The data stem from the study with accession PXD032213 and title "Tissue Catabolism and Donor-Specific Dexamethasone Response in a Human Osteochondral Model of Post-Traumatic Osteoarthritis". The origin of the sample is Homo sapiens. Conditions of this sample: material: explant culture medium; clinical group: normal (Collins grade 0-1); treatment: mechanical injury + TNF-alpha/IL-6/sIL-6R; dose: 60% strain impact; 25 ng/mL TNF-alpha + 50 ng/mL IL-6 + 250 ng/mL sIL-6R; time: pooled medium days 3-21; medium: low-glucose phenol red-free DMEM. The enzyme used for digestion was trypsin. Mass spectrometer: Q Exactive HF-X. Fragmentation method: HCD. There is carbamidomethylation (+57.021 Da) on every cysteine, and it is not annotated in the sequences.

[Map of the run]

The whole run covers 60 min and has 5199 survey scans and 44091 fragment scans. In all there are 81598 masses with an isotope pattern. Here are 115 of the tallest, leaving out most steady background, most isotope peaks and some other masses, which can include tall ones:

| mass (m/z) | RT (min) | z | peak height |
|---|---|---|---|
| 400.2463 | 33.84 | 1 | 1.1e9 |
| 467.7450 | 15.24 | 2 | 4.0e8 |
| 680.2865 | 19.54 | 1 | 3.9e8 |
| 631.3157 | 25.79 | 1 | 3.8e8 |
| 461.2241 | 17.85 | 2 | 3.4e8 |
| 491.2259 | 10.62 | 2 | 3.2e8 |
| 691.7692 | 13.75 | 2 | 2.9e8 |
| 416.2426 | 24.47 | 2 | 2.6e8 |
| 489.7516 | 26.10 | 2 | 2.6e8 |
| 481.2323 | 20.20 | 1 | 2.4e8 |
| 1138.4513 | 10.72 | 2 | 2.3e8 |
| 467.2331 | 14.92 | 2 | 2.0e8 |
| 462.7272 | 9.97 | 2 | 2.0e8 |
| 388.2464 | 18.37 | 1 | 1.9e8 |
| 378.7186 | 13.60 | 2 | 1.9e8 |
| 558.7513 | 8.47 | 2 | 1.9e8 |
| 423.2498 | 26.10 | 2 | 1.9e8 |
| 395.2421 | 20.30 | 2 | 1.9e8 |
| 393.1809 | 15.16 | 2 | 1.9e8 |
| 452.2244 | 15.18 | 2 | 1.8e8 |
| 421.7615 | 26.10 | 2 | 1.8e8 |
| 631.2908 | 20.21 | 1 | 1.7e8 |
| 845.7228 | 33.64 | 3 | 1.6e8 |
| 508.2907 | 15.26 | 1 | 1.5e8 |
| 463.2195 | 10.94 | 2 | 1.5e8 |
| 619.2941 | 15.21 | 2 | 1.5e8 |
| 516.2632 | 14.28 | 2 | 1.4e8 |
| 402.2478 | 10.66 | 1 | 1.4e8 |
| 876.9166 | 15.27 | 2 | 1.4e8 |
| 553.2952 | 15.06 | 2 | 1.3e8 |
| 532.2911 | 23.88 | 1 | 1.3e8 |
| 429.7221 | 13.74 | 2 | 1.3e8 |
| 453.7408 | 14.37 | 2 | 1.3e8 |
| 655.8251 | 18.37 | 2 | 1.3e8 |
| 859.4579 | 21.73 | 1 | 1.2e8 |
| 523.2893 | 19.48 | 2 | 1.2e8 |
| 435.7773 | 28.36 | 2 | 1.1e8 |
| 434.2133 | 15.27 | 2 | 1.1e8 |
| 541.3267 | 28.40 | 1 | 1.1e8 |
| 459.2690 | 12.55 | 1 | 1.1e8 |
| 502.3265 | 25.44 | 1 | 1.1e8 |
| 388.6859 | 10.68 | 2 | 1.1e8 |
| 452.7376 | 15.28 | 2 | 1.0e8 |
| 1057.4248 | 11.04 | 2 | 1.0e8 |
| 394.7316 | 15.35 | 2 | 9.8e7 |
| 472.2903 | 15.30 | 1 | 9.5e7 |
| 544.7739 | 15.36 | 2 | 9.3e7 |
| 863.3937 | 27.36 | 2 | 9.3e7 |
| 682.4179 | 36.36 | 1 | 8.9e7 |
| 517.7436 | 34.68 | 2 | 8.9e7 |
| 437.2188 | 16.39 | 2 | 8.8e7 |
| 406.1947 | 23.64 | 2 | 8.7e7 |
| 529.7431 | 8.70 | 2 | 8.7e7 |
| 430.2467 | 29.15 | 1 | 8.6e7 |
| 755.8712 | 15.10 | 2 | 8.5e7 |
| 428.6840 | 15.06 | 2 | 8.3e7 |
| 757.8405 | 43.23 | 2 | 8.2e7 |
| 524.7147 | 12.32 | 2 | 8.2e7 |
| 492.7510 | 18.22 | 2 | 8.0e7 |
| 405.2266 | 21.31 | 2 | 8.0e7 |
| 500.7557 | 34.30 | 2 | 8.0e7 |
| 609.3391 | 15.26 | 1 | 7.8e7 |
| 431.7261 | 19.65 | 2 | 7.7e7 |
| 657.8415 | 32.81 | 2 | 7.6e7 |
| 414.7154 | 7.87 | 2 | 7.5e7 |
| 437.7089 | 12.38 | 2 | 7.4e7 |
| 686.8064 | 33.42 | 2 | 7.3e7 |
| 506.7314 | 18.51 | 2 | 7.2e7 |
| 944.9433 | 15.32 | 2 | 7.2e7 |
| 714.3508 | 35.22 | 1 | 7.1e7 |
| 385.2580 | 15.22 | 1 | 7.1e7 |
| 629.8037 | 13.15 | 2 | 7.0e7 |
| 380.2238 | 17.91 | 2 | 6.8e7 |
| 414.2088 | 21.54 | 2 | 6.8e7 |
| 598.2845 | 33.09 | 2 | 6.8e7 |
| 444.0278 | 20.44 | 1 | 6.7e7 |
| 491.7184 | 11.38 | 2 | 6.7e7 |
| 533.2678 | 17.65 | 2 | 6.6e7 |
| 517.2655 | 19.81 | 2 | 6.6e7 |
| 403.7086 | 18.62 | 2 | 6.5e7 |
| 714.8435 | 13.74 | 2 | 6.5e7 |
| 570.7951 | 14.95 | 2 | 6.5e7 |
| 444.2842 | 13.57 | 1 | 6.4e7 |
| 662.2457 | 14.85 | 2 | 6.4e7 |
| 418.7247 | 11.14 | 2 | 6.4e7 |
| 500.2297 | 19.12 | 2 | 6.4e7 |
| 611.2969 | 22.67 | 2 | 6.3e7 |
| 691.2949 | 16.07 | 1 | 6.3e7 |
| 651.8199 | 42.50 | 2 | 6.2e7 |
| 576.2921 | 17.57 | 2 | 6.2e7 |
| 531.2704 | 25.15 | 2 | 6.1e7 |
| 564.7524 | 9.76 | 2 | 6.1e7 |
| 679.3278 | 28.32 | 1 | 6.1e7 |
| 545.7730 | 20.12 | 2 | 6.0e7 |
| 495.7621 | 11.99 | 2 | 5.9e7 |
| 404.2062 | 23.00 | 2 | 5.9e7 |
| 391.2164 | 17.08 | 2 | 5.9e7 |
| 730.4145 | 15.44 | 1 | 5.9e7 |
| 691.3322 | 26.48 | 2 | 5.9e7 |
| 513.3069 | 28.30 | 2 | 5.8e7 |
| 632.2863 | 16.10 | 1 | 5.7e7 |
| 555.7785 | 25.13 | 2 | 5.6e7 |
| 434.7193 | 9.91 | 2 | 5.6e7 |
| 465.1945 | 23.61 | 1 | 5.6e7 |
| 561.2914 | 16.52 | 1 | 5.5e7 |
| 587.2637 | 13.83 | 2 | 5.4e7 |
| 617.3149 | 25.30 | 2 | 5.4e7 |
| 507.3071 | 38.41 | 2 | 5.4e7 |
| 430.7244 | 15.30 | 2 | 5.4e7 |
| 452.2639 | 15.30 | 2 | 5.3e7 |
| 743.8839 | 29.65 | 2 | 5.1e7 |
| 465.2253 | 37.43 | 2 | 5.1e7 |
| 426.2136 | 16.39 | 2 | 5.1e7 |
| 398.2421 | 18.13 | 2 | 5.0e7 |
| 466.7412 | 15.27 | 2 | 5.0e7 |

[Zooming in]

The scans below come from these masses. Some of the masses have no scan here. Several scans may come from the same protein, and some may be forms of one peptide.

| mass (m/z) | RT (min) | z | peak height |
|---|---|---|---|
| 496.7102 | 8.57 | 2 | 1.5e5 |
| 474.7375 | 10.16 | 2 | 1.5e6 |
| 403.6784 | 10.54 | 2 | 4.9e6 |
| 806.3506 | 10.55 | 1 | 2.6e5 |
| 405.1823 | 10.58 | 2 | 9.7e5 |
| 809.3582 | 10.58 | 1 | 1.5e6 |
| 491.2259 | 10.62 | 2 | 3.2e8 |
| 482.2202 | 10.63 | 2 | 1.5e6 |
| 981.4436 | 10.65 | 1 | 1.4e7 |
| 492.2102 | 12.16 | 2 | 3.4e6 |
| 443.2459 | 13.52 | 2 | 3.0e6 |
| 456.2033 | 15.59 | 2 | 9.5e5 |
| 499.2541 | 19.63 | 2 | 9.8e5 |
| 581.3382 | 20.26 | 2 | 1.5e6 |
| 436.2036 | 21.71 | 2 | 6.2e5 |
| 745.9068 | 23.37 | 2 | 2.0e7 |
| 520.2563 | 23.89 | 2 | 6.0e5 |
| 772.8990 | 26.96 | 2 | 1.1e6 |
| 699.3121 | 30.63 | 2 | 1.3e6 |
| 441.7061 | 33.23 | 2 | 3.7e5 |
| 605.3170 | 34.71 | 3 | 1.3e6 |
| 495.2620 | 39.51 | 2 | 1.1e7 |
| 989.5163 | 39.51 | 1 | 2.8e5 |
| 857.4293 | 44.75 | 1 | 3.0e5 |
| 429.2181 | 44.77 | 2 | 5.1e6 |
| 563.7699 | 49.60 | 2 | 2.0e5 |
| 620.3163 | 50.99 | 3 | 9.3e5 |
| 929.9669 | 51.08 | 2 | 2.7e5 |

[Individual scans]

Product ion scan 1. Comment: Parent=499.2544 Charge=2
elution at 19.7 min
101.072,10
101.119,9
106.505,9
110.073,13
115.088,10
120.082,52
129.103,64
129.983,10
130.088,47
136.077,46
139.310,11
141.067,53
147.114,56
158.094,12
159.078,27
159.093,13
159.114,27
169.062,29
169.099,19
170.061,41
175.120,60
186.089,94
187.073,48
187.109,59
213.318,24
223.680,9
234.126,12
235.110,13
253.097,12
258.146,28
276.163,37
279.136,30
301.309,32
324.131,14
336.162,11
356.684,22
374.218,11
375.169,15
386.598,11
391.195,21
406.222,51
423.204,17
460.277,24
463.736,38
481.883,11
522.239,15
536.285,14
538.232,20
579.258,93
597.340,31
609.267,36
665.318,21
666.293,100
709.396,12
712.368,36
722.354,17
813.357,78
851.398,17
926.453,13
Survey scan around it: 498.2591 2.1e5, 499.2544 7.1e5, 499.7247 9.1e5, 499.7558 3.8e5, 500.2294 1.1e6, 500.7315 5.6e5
Candidate: ADVDHAIEK, 99%
Source protein: Interstitial collagenase (MMP1, P03956)
Fragment annotation:
| m/z | ion |
|---|---|
| 110.073 | immonium H |
| 129.103 | y1-H2O |
| 130.088 | y1-NH3 |
| 147.114 | y1 |
| 159.078 | a2 |
| 169.062 | b2-H2O |
| 187.073 | b2 |
| 258.146 | a3 |
| 324.131 | internal DHA |
| 356.684 | y6²⁺ |
| 406.222 | y7²⁺ |
| 423.204 | internal VDHA |
| 460.277 | y4 |
| 463.736 | y8²⁺ |
| 538.232 | b5 |
| 597.340 | y5 |
| 609.267 | b6 |
| 712.368 | y6 |
| 722.354 | b7 |
| 851.398 | b8 |

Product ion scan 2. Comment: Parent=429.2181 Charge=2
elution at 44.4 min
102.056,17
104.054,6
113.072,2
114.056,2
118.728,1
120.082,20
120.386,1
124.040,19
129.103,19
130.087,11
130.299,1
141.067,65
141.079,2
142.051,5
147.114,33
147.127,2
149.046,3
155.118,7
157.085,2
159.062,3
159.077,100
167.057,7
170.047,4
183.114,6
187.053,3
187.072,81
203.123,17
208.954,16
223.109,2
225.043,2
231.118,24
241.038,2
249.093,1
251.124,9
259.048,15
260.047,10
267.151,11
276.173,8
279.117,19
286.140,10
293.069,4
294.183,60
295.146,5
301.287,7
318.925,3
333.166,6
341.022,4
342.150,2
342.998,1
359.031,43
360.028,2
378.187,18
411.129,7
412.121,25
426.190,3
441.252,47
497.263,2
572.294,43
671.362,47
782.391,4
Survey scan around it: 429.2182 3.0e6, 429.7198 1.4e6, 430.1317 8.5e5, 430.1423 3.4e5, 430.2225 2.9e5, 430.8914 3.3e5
Candidate: GEVMFFK, 99%
Source protein: Interstitial collagenase (MMP1, P03956)
Fragment annotation:
| m/z | ion |
|---|---|
| 102.056 | immonium E |
| 104.054 | immonium M |
| 120.082 | immonium F |
| 129.103 | y1-H2O |
| 130.087 | y1-NH3 |
| 147.114 | y1 |
| 159.077 | a2 |
| 187.072 | b2 |
| 203.123 | internal VM-CO |
| 231.118 | internal VM |
| 251.124 | internal MF-CO |
| 267.151 | internal FF-CO |
| 276.173 | y2-H2O |
| 279.117 | internal MF |
| 286.140 | b3 |
| 294.183 | y2 |
| 295.146 | internal FF |
| 378.187 | internal VMF |
| 426.190 | internal MFF |
| 441.252 | y3 |
| 572.294 | y4 |
| 671.362 | y5 |
| 782.391 | y6-H2O |

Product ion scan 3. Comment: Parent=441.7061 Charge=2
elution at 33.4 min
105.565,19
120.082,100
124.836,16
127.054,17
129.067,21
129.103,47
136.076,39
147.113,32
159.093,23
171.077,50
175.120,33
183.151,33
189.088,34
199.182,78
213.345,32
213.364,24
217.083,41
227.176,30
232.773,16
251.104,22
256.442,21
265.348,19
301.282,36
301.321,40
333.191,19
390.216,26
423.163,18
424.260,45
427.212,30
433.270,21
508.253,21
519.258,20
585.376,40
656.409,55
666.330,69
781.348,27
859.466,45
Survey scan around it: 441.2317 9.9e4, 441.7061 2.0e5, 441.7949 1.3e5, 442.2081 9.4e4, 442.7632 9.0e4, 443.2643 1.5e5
Candidate: TDFEGWK, 99%
Source protein: Galectin-3-binding protein (LGALS3BP, Q08380)
Fragment annotation:
| m/z | ion |
|---|---|
| 120.082 | immonium F |
| 129.103 | y1-H2O |
| 147.113 | y1 |
| 159.093 | immonium W |
| 189.088 | a2 |
| 217.083 | b2 |
| 333.191 | y2 |
| 390.216 | y3 |
| 519.258 | y4 |
| 666.330 | y5 |
| 781.348 | y6 |

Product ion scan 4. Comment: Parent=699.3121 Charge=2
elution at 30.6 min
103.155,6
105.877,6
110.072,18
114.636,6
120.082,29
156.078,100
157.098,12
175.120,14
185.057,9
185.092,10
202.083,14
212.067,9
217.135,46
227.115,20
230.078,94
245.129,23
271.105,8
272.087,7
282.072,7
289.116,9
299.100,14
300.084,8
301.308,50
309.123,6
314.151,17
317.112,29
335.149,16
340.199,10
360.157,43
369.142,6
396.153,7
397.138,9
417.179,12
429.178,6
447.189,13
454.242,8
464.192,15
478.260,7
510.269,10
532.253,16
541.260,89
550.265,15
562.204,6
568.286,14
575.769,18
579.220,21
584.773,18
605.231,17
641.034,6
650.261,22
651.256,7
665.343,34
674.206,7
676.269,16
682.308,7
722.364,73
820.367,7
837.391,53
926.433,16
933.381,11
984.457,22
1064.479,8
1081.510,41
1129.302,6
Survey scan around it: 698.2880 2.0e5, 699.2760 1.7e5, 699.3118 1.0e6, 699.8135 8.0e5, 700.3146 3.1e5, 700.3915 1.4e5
Candidate: DNSPFDGPGGNLAH, 99%
Source protein: Interstitial collagenase (MMP1, P03956)
Fragment annotation:
| m/z | ion |
|---|---|
| 110.072 | immonium H |
| 120.082 | immonium F |
| 156.078 | y1 |
| 157.098 | internal SP-CO |
| 185.092 | internal SP |
| 202.083 | a2 |
| 212.067 | b2-H2O |
| 217.135 | internal PF-CO |
| 227.115 | y2 |
| 230.078 | b2 |
| 245.129 | internal PF |
| 289.116 | a3 |
| 299.100 | b3-H2O |
| 300.084 | b3-NH3 |
| 317.112 | b3 |
| 340.199 | y3 |
| 360.157 | internal PFD |
| 396.153 | b4-H2O |
| 397.138 | b4-NH3 |
| 417.179 | internal PFDG |
| 447.189 | internal SPFD |
| 454.242 | y4 |
| 510.269 | internal PGGNLA |
| 532.253 | y11-H2O²⁺ |
| 541.260 | y11²⁺ |
| 568.286 | y6 |
| 575.769 | y12-H2O²⁺ |
| 584.773 | y12²⁺ |
| 665.343 | y7 |
| 676.269 | b6 |
| 722.364 | y8 |
| 820.367 | y9-NH3 |
| 837.391 | y9 |
| 984.457 | y10 |
| 1064.479 | y11-NH3 |
| 1081.510 | y11 |

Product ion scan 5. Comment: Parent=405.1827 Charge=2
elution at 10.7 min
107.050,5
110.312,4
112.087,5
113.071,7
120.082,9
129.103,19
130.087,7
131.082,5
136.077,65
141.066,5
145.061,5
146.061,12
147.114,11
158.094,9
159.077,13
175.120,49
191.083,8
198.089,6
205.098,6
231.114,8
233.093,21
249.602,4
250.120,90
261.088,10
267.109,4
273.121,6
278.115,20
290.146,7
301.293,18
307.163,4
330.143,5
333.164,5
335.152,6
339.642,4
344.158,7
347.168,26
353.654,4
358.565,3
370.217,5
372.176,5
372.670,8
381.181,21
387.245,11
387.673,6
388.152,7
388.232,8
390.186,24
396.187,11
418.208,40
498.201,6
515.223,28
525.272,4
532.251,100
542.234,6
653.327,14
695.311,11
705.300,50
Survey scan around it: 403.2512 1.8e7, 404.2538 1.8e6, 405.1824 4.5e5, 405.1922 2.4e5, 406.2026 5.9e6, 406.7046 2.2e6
Candidate: NYNAGDR, 99%
Source protein: Lysozyme C (LYZ, P61626)
Fragment annotation:
| m/z | ion |
|---|---|
| 112.087 | immonium R-NH3 |
| 136.077 | immonium Y |
| 158.094 | y1-NH3 |
| 175.120 | y1 |
| 250.120 | a2 |
| 261.088 | b2-NH3 |
| 273.121 | y2-NH3 |
| 278.115 | b2 |
| 290.146 | y2 |
| 330.143 | y3-NH3 |
| 347.168 | y3 |
| 418.208 | y4 |
| 515.223 | y5-NH3 |
| 532.251 | y5 |
| 695.311 | y6 |

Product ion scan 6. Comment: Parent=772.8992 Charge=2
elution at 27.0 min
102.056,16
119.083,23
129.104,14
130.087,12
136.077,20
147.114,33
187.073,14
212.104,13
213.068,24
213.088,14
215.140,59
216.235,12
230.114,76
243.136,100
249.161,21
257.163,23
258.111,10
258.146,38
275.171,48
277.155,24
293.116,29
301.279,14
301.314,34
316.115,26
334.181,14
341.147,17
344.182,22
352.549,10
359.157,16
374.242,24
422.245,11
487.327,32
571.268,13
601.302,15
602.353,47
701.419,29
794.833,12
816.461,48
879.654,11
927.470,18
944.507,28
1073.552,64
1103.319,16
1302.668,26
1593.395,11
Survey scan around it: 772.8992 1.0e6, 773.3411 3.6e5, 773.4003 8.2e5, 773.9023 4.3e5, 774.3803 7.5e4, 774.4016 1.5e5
Candidate: LETQEQDVDLVQK, 99%
Source protein: Interstitial collagenase (MMP1, P03956)
Fragment annotation:
| m/z | ion |
|---|---|
| 102.056 | immonium E |
| 129.104 | y1-H2O |
| 130.087 | y1-NH3 |
| 147.114 | y1 |
| 212.104 | internal TQ-H2O |
| 215.140 | a2 |
| 230.114 | internal TQ |
| 243.136 | b2 |
| 257.163 | y2-H2O |
| 258.111 | internal QE |
| 258.146 | y2-NH3 |
| 275.171 | y2 |
| 341.147 | internal ETQ-H2O |
| 344.182 | b3 |
| 359.157 | internal ETQ |
| 374.242 | y3 |
| 487.327 | y4 |
| 601.302 | y10²⁺ |
| 602.353 | y5 |
| 701.419 | y6 |
| 816.461 | y7 |
| 927.470 | y8-NH3 |
| 944.507 | y8 |
| 1073.552 | y9 |
| 1302.668 | y11 |

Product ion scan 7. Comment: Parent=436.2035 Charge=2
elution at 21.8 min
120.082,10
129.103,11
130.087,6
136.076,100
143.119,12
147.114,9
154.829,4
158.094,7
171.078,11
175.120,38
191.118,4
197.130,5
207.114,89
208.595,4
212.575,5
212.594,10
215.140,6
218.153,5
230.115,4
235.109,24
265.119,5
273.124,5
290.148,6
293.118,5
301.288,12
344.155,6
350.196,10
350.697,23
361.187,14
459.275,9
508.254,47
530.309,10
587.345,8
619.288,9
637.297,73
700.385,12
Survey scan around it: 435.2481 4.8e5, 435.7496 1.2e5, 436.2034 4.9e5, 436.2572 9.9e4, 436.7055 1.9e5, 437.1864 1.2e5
Candidate: AYEFADR, 99%
Source protein: Interstitial collagenase (MMP1, P03956)
Fragment annotation:
| m/z | ion |
|---|---|
| 120.082 | immonium F |
| 136.076 | immonium Y |
| 158.094 | y1-NH3 |
| 175.120 | y1 |
| 207.114 | a2 |
| 235.109 | b2 |
| 273.124 | y2-NH3 |
| 290.148 | y2 |
| 344.155 | y3-NH3 |
| 361.187 | y3 |
| 508.254 | y4 |
| 619.288 | y5-H2O |
| 637.297 | y5 |

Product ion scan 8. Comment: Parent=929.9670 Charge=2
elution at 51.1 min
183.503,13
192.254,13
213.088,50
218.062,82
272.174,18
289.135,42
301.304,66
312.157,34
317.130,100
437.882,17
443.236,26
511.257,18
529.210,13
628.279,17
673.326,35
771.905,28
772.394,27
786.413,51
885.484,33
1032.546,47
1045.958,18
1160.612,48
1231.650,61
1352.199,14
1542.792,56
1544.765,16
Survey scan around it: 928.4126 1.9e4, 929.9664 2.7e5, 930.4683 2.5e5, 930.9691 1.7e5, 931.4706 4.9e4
Candidate: CGVPDVAQFVLTEGNPR, 99%
Source protein: Interstitial collagenase (MMP1, P03956)
Fragment annotation:
| m/z | ion |
|---|---|
| 213.088 | internal PD |
| 218.062 | b2 |
| 272.174 | y2 |
| 289.135 | a3 |
| 312.157 | internal VPD |
| 317.130 | b3 |
| 443.236 | y4 |
| 511.257 | internal PDVAQ |
| 529.210 | b5 |
| 628.279 | b6 |
| 673.326 | y6 |
| 771.905 | y14²⁺ |
| 786.413 | y7 |
| 885.484 | y8 |
| 1032.546 | y9 |
| 1160.612 | y10 |
| 1231.650 | y11 |
| 1542.792 | y14 |

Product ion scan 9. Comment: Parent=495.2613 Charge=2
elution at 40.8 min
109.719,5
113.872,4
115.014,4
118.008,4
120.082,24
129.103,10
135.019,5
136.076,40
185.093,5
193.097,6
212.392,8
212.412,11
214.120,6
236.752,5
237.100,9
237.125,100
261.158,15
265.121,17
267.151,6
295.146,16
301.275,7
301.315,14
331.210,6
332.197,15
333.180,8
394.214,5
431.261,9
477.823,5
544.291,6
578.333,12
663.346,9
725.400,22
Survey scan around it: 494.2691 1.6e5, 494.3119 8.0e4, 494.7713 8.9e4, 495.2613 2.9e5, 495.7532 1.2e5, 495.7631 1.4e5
Candidate: TYFFVANK, 99%
Source protein: Interstitial collagenase (MMP1, P03956)
Fragment annotation:
| m/z | ion |
|---|---|
| 120.082 | immonium F |
| 129.103 | y1-H2O |
| 136.076 | immonium Y |
| 237.125 | a2 |
| 261.158 | y2 |
| 265.121 | b2 |
| 267.151 | internal FF-CO |
| 295.146 | internal FF |
| 332.197 | y3 |
| 394.214 | internal FFV |
| 431.261 | y4 |
| 578.333 | y5 |
| 725.400 | y6 |

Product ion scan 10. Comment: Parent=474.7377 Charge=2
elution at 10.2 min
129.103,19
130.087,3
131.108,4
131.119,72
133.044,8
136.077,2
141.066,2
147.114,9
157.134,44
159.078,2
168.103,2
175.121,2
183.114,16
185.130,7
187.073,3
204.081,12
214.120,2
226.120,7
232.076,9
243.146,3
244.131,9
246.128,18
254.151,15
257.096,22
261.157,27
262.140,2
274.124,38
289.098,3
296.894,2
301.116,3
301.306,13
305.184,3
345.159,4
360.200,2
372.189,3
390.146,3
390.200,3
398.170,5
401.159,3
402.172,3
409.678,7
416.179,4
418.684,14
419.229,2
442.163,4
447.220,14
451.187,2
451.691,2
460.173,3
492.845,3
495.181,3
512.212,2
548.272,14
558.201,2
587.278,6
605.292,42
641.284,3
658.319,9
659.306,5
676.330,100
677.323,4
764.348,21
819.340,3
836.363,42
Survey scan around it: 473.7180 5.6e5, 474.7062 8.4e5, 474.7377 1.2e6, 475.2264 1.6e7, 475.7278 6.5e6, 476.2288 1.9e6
Candidate: ALSEENTGK, 95%
Source protein: Interstitial collagenase (MMP1, P03956)
Fragment annotation:
| m/z | ion |
|---|---|
| 129.103 | y1-H2O |
| 130.087 | y1-NH3 |
| 147.114 | y1 |
| 157.134 | a2 |
| 185.130 | b2 |
| 254.151 | b3-H2O |
| 305.184 | y3 |
| 419.229 | y4 |
| 548.272 | y5 |
| 659.306 | y6-H2O |
| 677.323 | y6 |
| 764.348 | y7 |

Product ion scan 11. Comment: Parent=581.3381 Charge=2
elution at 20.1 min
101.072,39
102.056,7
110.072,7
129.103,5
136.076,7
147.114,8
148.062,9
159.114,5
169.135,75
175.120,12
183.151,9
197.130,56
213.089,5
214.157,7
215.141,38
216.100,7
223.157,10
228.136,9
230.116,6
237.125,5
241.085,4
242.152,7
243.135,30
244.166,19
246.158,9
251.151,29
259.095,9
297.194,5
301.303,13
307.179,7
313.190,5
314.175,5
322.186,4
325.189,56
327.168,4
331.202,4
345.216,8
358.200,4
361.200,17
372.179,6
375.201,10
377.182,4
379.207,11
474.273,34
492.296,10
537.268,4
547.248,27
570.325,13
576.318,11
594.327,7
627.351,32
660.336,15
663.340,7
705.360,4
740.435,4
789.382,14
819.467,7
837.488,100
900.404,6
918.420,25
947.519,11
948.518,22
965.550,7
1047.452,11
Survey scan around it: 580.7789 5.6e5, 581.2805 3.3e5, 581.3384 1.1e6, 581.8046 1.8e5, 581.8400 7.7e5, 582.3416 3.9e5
Candidate: PVQPIGPQTPK, 99%
Source protein: Interstitial collagenase (MMP1, P03956)
Fragment annotation:
| m/z | ion |
|---|---|
| 101.072 | immonium Q |
| 129.103 | y1-H2O |
| 147.114 | y1 |
| 169.135 | a2 |
| 197.130 | b2 |
| 228.136 | internal VQ |
| 230.116 | internal QT |
| 244.166 | y2 |
| 297.194 | a3 |
| 307.179 | b3-H2O |
| 314.175 | y6²⁺ |
| 325.189 | b3 |
| 327.168 | internal PQT |
| 345.216 | y3 |
| 474.273 | y9-H2O²⁺ |
| 570.325 | y5 |
| 594.327 | internal PIGPQT |
| 627.351 | y6 |
| 740.435 | y7 |
| 819.467 | y8-H2O |
| 837.488 | y8 |
| 948.518 | y9-NH3 |
| 965.550 | y9 |

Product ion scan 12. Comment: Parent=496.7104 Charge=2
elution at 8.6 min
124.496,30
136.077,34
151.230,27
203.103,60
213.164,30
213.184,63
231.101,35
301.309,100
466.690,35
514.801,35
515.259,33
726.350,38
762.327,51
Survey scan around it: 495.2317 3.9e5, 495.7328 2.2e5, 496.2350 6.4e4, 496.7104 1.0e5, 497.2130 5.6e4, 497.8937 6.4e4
Candidate: TESCPDGAR, 90%
Source protein: Papilin (PAPLN, O95428)
Fragment annotation:
| m/z | ion |
|---|---|
| 203.103 | a2 |
| 231.101 | b2 |
| 515.259 | y5 |
| 762.327 | y7 |

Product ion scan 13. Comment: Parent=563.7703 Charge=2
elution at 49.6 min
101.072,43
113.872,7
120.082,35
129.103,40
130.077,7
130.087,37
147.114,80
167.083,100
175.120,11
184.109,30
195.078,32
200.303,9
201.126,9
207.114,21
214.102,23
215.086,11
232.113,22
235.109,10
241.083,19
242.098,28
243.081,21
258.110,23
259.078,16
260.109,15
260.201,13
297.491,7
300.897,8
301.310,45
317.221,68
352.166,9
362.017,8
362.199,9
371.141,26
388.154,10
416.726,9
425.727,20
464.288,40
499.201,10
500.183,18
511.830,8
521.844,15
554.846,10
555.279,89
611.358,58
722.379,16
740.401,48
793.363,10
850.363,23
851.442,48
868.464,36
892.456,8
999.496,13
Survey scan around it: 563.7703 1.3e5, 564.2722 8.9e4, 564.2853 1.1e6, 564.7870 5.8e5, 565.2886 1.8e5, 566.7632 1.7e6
Candidate: (-17.03)-QM(+15.99)QEFFGLK, 99%
Source protein: Interstitial collagenase (MMP1, P03956)
Fragment annotation:
| m/z | ion |
|---|---|
| 101.072 | immonium Q |
| 120.082 | immonium F |
| 129.103 | y1-H2O |
| 130.087 | y1-NH3 |
| 147.114 | y1 |
| 195.078 | b2-CH4SO |
| 259.078 | b2 |
| 260.201 | y2 |
| 317.221 | y3 |
| 352.166 | internal FFG |
| 425.727 | y7-H2O²⁺ |
| 464.288 | y4 |
| 611.358 | y5 |
| 740.401 | y6 |
| 851.442 | y7-NH3 |
| 868.464 | y7 |

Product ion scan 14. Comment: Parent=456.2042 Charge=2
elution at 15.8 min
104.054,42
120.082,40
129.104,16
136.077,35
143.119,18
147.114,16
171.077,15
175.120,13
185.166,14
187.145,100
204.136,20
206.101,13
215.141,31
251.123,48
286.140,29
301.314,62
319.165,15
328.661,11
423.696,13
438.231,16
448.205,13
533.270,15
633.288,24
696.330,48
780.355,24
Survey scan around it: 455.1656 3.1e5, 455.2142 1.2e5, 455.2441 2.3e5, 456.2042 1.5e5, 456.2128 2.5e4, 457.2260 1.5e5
Candidate: MFNAEN(+0.98)GK, 99%
Source protein: Transaldolase (TALDO1, P37837)
Fragment annotation:
| m/z | ion |
|---|---|
| 104.054 | immonium M |
| 120.082 | immonium F |
| 129.104 | y1-H2O |
| 147.114 | y1 |
| 204.136 | y2 |
| 251.123 | a2 |
| 319.165 | y3 |
| 448.205 | y4 |
| 633.288 | y6 |
| 780.355 | y7 |

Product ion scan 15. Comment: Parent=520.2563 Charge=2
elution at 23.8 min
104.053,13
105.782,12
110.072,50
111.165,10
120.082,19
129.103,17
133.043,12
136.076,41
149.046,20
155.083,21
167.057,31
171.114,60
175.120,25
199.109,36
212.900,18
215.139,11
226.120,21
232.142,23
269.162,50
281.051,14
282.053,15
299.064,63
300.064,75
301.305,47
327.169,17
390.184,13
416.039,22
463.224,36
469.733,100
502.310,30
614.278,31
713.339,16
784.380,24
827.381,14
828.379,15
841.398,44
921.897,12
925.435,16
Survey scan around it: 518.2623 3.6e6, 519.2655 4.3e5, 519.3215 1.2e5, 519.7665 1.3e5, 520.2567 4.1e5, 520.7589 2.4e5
Candidate: TPGAVNACHL, 99%
Source protein: Lysozyme C (LYZ, P61626)
Fragment annotation:
| m/z | ion |
|---|---|
| 110.072 | immonium H |
| 133.043 | immonium C(cam) |
| 171.114 | a2 |
| 199.109 | b2 |
| 226.120 | internal PGA |
| 269.162 | y2 |
| 327.169 | b4 |
| 469.733 | y9²⁺ |
| 614.278 | y5 |
| 713.339 | y6 |
| 784.380 | y7 |
| 841.398 | y8 |

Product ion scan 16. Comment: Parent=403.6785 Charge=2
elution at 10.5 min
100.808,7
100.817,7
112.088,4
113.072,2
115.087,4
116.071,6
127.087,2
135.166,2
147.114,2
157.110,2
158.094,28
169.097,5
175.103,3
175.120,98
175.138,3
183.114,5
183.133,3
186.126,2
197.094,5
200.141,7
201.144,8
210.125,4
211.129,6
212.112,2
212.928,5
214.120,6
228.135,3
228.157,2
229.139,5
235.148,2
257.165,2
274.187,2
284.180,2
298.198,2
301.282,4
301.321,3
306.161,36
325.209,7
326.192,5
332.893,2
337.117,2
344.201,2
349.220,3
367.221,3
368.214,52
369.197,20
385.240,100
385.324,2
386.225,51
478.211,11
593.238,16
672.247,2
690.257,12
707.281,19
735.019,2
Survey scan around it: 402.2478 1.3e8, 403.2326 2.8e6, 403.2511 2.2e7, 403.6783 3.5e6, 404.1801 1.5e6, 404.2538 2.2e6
Candidate: VNDGDMR, 99%
Source protein: Galectin-3-binding protein (LGALS3BP, Q08380)
Fragment annotation:
| m/z | ion |
|---|---|
| 112.088 | immonium R-NH3 |
| 157.110 | y1-H2O |
| 158.094 | y1-NH3 |
| 175.120 | y1 |
| 186.126 | a2 |
| 197.094 | b2-NH3 |
| 214.120 | b2 |
| 306.161 | y2 |
| 478.211 | y4 |
| 593.238 | y5 |
| 690.257 | y6-NH3 |
| 707.281 | y6 |

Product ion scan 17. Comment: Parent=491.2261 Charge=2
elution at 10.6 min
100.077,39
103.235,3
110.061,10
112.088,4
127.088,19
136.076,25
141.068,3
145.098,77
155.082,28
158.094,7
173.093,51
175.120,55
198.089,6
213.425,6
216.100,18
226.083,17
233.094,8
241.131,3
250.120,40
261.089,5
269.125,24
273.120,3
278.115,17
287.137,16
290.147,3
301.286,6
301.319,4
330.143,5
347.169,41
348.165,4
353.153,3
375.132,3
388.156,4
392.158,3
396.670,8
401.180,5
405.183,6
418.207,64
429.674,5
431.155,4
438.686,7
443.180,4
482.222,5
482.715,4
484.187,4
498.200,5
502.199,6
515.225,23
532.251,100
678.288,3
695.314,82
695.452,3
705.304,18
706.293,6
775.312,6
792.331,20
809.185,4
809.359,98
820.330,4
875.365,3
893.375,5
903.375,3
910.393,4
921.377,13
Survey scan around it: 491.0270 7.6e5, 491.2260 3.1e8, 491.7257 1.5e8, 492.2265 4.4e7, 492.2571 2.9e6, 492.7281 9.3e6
Compared with scan 5, the neutral mass is about 172.09 Da heavier. The two peak together, so the shorter may have broken off the longer in the ion source. Recurring here: that scan's y1, y2, y3, y4, y5 and y6.
Candidate: ATNYNAGDR, 99%
Source protein: Lysozyme C (LYZ, P61626)
Fragment annotation:
| m/z | ion |
|---|---|
| 112.088 | immonium R-NH3 |
| 136.076 | immonium Y |
| 145.098 | a2 |
| 155.082 | b2-H2O |
| 158.094 | y1-NH3 |
| 173.093 | b2 |
| 175.120 | y1 |
| 198.089 | internal TN-H2O |
| 216.100 | internal TN |
| 250.120 | internal NY-CO |
| 269.125 | b3-H2O |
| 273.120 | y2-NH3 |
| 278.115 | internal NY |
| 287.137 | b3 |
| 290.147 | y2 |
| 330.143 | y3-NH3 |
| 347.169 | y3 |
| 392.158 | internal NYN |
| 396.670 | y7-NH3²⁺ |
| 401.180 | y4-NH3 |
| 405.183 | y7²⁺ |
| 418.207 | y4 |
| 482.222 | parent-H2O²⁺ |
| 482.715 | parent-NH3²⁺ |
| 515.225 | y5-NH3 |
| 532.251 | y5 |
| 678.288 | y6-NH3 |
| 695.314 | y6 |
| 792.331 | y7-NH3 |
| 809.359 | y7 |
| 893.375 | y8-NH3 |

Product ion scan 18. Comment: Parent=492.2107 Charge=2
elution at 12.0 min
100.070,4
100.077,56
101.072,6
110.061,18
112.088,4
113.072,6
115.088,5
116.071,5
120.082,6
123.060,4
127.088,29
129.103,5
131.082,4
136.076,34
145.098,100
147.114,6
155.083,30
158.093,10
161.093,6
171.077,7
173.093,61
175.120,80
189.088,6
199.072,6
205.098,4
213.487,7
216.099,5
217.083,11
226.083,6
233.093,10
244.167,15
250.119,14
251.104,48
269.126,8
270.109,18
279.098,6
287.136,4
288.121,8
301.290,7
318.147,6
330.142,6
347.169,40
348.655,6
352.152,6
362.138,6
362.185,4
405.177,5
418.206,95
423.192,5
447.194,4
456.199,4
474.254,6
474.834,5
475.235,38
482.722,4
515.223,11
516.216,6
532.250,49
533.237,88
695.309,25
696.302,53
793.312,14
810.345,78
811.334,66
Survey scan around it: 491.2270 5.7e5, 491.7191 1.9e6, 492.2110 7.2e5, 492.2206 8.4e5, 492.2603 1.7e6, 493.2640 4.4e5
Against scan 17, the neutral mass is about 1.97 Da heavier. Shared peaks include scan 17's b2, y1, y3 and y4. Moved by the same mass: that scan's y7 to 811.334.
Candidate: ATN(+0.98)YN(+0.98)AGDR, 98%
Source protein: Lysozyme C (LYZ, P61626)
Fragment annotation:
| m/z | ion |
|---|---|
| 112.088 | immonium R-NH3 |
| 136.076 | immonium Y |
| 145.098 | a2 |
| 155.083 | b2-H2O |
| 158.093 | y1-NH3 |
| 173.093 | b2 |
| 175.120 | y1 |
| 189.088 | internal TN(+0.98)-CO |
| 199.072 | internal TN(+0.98)-H2O |
| 217.083 | internal TN(+0.98) |
| 251.104 | internal N(+0.98)Y-CO |
| 270.109 | b3-H2O |
| 279.098 | internal N(+0.98)Y |
| 288.121 | b3 |
| 330.142 | y3-NH3 |
| 347.169 | y3 |
| 348.655 | y6²⁺ |
| 418.206 | y4 |
| 515.223 | y5-H2O |
| 516.216 | y5-NH3 |
| 533.237 | y5 |
| 696.302 | y6 |
| 793.312 | y7-H2O |
| 811.334 | y7 |

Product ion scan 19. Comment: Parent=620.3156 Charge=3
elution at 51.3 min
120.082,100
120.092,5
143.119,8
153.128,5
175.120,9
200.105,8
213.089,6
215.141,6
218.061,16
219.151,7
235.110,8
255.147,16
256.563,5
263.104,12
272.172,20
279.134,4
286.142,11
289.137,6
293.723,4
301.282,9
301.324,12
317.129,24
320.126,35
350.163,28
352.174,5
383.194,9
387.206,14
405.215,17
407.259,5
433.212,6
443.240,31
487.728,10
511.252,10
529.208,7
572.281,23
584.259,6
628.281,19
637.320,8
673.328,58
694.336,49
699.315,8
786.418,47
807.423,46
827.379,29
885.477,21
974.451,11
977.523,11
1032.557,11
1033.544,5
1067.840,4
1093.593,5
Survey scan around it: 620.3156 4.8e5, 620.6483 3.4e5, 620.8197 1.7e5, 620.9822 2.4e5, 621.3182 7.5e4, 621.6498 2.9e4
The same neutral mass as scan 8, in a different charge state and at about the same time. The peaks in common include that scan's b5, b6, y2, y4, y6, y7, y8 and y9.
Candidate: CGVPDVAQFVLTEGNPR, 99%
Source protein: Interstitial collagenase (MMP1, P03956)
Fragment annotation:
| m/z | ion |
|---|---|
| 120.082 | immonium F |
| 175.120 | y1 |
| 200.105 | internal AQ |
| 213.089 | internal PD |
| 215.141 | internal LT |
| 218.061 | b2 |
| 255.147 | y2-NH3 |
| 272.172 | y2 |
| 286.142 | internal DVA |
| 289.137 | a3 |
| 317.129 | b3 |
| 383.194 | internal PDVA |
| 443.240 | y4 |
| 511.252 | internal PDVAQ |
| 529.208 | b5 |
| 572.281 | y5 |
| 628.281 | b6 |
| 673.328 | y6 |
| 699.315 | b7 |
| 786.418 | y7 |
| 827.379 | b8 |
| 885.477 | y8 |
| 974.451 | b9 |
| 1032.557 | y9 |
Probable co-eluting peptide: FDGILGMAYPR (2+, m/z 620.32): b2 263.104, b3 320.126, b4 433.212, y5 637.320, y6 694.336, y7 807.423, y9 977.523

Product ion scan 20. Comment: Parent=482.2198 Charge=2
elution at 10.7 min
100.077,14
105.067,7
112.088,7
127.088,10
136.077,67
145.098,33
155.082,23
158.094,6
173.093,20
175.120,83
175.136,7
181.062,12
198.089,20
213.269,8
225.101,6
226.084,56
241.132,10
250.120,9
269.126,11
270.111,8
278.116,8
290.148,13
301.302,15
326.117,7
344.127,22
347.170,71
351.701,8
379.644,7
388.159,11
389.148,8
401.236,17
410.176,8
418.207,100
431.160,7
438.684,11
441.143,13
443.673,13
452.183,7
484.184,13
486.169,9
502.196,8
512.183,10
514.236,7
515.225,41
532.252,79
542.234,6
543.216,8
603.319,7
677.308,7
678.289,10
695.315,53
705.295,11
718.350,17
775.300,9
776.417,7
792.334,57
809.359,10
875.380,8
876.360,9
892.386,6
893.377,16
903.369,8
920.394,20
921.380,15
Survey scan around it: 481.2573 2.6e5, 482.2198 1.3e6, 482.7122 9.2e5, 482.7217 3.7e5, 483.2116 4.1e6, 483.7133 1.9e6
Against scan 17, this peptide measures about 18.01 Da lighter. Recurring here: that scan's y1, y2, y3, y4, y5, y6 and y7. Shifted by that mass: scan 17's b2 to 155.082, b3 to 269.126.
Candidate: AT(-18.01)NYNAGDR, 85% or something unlisted, 15%
Source protein: Lysozyme C (LYZ, P61626)
Fragment annotation:
| m/z | ion |
|---|---|
| 112.088 | immonium R-NH3 |
| 127.088 | a2 |
| 136.077 | immonium Y |
| 155.082 | b2 |
| 158.094 | y1-NH3 |
| 175.120 | y1 |
| 198.089 | internal T(-18.01)N |
| 241.132 | a3 |
| 250.120 | internal NY-CO |
| 269.126 | b3 |
| 278.116 | internal NY |
| 290.148 | y2 |
| 347.170 | y3 |
| 418.207 | y4 |
| 514.236 | y5-H2O |
| 515.225 | y5-NH3 |
| 532.252 | y5 |
| 677.308 | y6-H2O |
| 678.289 | y6-NH3 |
| 695.315 | y6 |
| 792.334 | y7-NH3 |
| 809.359 | y7 |

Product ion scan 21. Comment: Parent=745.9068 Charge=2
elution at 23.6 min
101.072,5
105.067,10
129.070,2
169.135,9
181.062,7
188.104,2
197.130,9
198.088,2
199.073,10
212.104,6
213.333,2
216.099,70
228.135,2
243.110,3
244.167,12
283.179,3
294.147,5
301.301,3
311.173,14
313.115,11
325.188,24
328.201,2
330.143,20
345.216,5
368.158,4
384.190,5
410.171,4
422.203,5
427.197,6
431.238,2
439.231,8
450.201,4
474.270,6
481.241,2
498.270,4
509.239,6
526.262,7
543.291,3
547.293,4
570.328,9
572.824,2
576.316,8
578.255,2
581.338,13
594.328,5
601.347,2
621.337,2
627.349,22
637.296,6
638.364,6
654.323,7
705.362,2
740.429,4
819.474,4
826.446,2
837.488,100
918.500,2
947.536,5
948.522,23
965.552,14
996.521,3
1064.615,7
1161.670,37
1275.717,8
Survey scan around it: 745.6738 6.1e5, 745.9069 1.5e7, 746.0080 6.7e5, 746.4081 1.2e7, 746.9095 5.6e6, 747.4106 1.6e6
Against scan 11, this peptide measures about 329.14 Da heavier. Shared peaks include that scan's y2, y3, y5, y6, y7, y8 and y9. Shifted by that mass: that scan's b2 to 526.262 (b5 here), b3 to 654.323 (b6 here).
Candidate: SQNPVQPIGPQTPK, 99%
Source protein: Interstitial collagenase (MMP1, P03956)
Fragment annotation:
| m/z | ion |
|---|---|
| 101.072 | immonium Q |
| 169.135 | internal PV-CO |
| 188.104 | a2 |
| 197.130 | internal PV |
| 198.088 | b2-H2O |
| 199.073 | b2-NH3 |
| 212.104 | internal NP |
| 216.099 | b2 |
| 228.135 | internal VQ |
| 243.110 | internal QN |
| 244.167 | y2 |
| 311.173 | internal NPV |
| 313.115 | b3-NH3 |
| 325.188 | internal PVQ |
| 330.143 | b3 |
| 345.216 | y3 |
| 384.190 | internal GPQT |
| 410.171 | b4-NH3 |
| 427.197 | b4 |
| 439.231 | internal QNPV |
| 474.270 | y9-H2O²⁺ |
| 498.270 | a5 |
| 509.239 | b5-NH3 |
| 526.262 | b5 |
| 570.328 | y5 |
| 572.824 | y11-NH3²⁺ |
| 581.338 | y11²⁺ |
| 594.328 | internal PIGPQT |
| 627.349 | y6 |
| 637.296 | b6-NH3 |
| 638.364 | y12²⁺ |
| 654.323 | b6 |
| 740.429 | y7 |
| 819.474 | y8-H2O |
| 837.488 | y8 |
| 947.536 | y9-H2O |
| 948.522 | y9-NH3 |
| 965.552 | y9 |
| 1064.615 | y10 |
| 1161.670 | y11 |
| 1275.717 | y12 |

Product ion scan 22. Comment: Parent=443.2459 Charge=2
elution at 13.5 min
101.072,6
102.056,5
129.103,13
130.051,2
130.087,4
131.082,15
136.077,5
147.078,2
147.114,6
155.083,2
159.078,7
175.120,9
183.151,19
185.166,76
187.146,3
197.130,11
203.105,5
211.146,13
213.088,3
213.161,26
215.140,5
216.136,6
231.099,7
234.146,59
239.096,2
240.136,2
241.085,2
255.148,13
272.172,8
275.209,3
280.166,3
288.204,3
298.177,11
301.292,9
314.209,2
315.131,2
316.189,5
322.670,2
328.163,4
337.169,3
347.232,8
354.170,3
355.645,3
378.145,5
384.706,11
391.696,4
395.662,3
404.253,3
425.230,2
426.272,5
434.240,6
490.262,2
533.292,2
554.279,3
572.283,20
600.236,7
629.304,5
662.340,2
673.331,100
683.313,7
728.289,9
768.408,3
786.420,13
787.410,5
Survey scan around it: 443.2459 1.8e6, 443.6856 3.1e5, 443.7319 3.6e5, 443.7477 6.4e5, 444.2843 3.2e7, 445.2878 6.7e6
Relative to scan 8, the neutral mass is about 973.44 Da lighter. Recurring here: scan 8's y2, y6 and y7.
Candidate: VLTEGNPR, 95%
Source protein: Interstitial collagenase (MMP1, P03956)
Fragment annotation:
| m/z | ion |
|---|---|
| 102.056 | immonium E |
| 175.120 | y1 |
| 185.166 | a2 |
| 187.146 | internal LT-CO |
| 197.130 | internal LT-H2O |
| 203.105 | internal TE-CO |
| 213.088 | internal TE-H2O |
| 213.161 | b2 |
| 215.140 | internal LT |
| 231.099 | internal TE |
| 255.148 | y2-NH3 |
| 272.172 | y2 |
| 314.209 | b3 |
| 328.163 | y6-H2O²⁺ |
| 337.169 | y6²⁺ |
| 384.706 | y7-H2O²⁺ |
| 425.230 | y4-H2O |
| 434.240 | parent-H2O²⁺ |
| 572.283 | y5 |
| 673.331 | y6 |
| 768.408 | y7-H2O |
| 786.420 | y7 |

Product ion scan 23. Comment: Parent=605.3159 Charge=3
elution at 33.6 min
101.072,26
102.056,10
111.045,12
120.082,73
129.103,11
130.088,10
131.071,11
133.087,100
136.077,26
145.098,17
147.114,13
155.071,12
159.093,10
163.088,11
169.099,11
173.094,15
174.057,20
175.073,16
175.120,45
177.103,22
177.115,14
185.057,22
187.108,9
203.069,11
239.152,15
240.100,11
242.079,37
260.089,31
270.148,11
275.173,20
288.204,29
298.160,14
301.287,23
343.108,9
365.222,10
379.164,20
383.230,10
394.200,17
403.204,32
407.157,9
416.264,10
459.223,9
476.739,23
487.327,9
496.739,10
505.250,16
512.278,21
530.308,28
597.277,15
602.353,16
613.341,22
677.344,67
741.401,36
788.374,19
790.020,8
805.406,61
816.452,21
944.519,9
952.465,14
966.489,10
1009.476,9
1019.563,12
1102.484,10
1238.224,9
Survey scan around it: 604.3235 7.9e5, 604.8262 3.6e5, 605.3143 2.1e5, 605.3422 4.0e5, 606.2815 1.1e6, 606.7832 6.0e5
Relative to scan 6, the neutral mass is about 269.14 Da heavier. Shared peaks include scan 6's y1, y2, y4, y5, y7 and y8. Moved by the same mass: that scan's b2 to 512.278 (b5 here).
Candidate: PATLETQEQDVDLVQK, 90%
Source protein: Interstitial collagenase (MMP1, P03956)
Fragment annotation:
| m/z | ion |
|---|---|
| 101.072 | immonium Q |
| 102.056 | immonium E |
| 129.103 | y1-H2O |
| 130.088 | y1-NH3 |
| 147.114 | y1 |
| 169.099 | b2 |
| 270.148 | b3 |
| 275.173 | y2 |
| 365.222 | b4-H2O |
| 383.230 | b4 |
| 487.327 | y4 |
| 512.278 | b5 |
| 602.353 | y5 |
| 816.452 | y7 |
| 944.519 | y8 |

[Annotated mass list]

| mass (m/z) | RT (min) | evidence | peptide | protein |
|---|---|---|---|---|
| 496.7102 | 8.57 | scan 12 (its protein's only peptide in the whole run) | TESCPDGAR | PAPLN (rests on one peptide) |
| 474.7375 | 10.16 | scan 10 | ALSEENTGK | MMP1 |
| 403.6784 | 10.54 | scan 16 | VNDGDMR | LGALS3BP |
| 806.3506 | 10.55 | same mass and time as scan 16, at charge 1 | VNDGDMR | LGALS3BP |
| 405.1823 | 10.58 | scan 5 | NYNAGDR | LYZ |
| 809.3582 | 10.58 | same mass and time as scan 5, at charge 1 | NYNAGDR | LYZ |
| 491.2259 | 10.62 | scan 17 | ATNYNAGDR | LYZ |
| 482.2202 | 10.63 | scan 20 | AT(-18.01)NYNAGDR | LYZ |
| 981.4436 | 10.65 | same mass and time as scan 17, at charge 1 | ATNYNAGDR | LYZ |
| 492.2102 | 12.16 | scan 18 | ATN(+0.98)YN(+0.98)AGDR | LYZ |
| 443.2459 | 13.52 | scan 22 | VLTEGNPR | MMP1 |
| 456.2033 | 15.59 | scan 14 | MFNAEN(+0.98)GK | TALDO1 |
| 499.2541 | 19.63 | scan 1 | ADVDHAIEK | MMP1 |
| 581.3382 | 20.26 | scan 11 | PVQPIGPQTPK | MMP1 |
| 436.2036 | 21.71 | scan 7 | AYEFADR | MMP1 |
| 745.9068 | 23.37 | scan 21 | SQNPVQPIGPQTPK | MMP1 |
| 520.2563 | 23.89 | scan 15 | TPGAVNACHL | LYZ |
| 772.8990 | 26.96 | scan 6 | LETQEQDVDLVQK | MMP1 |
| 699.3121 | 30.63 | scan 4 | DNSPFDGPGGNLAH | MMP1 |
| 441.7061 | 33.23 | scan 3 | TDFEGWK | LGALS3BP |
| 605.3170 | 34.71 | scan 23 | PATLETQEQDVDLVQK | MMP1 |
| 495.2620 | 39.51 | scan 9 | TYFFVANK | MMP1 |
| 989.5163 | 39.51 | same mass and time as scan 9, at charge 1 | TYFFVANK | MMP1 |
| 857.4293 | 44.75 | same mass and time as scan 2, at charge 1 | GEVMFFK | MMP1 |
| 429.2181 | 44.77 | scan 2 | GEVMFFK | MMP1 |
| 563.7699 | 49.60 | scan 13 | (-17.03)-QM(+15.99)QEFFGLK | MMP1 |
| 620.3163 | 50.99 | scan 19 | CGVPDVAQFVLTEGNPR | MMP1 |
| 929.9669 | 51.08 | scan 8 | CGVPDVAQFVLTEGNPR | MMP1 |

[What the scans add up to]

- Scans 1, 2, 4, 6, 7, 8, 9, 10, 11, 13, 19, 21, 22 and 23: 13 peptides of Interstitial collagenase (MMP1, P03956). These scans cover residues 21-36, 66-74, 92-108, 128-136, 170-183, 263-276, 292-298, 331-337 and 380-396 of its 469 residues.
- Scans 3 and 16: 2 peptides of Galectin-3-binding protein (LGALS3BP, Q08380). These scans cover residues 19-25 and 535-541 of its 585 residues.
- Scans 5, 15, 17, 18 and 20: 3 peptides of Lysozyme C (LYZ, P61626). These scans cover residues 60-68 and 88-97 of its 148 residues.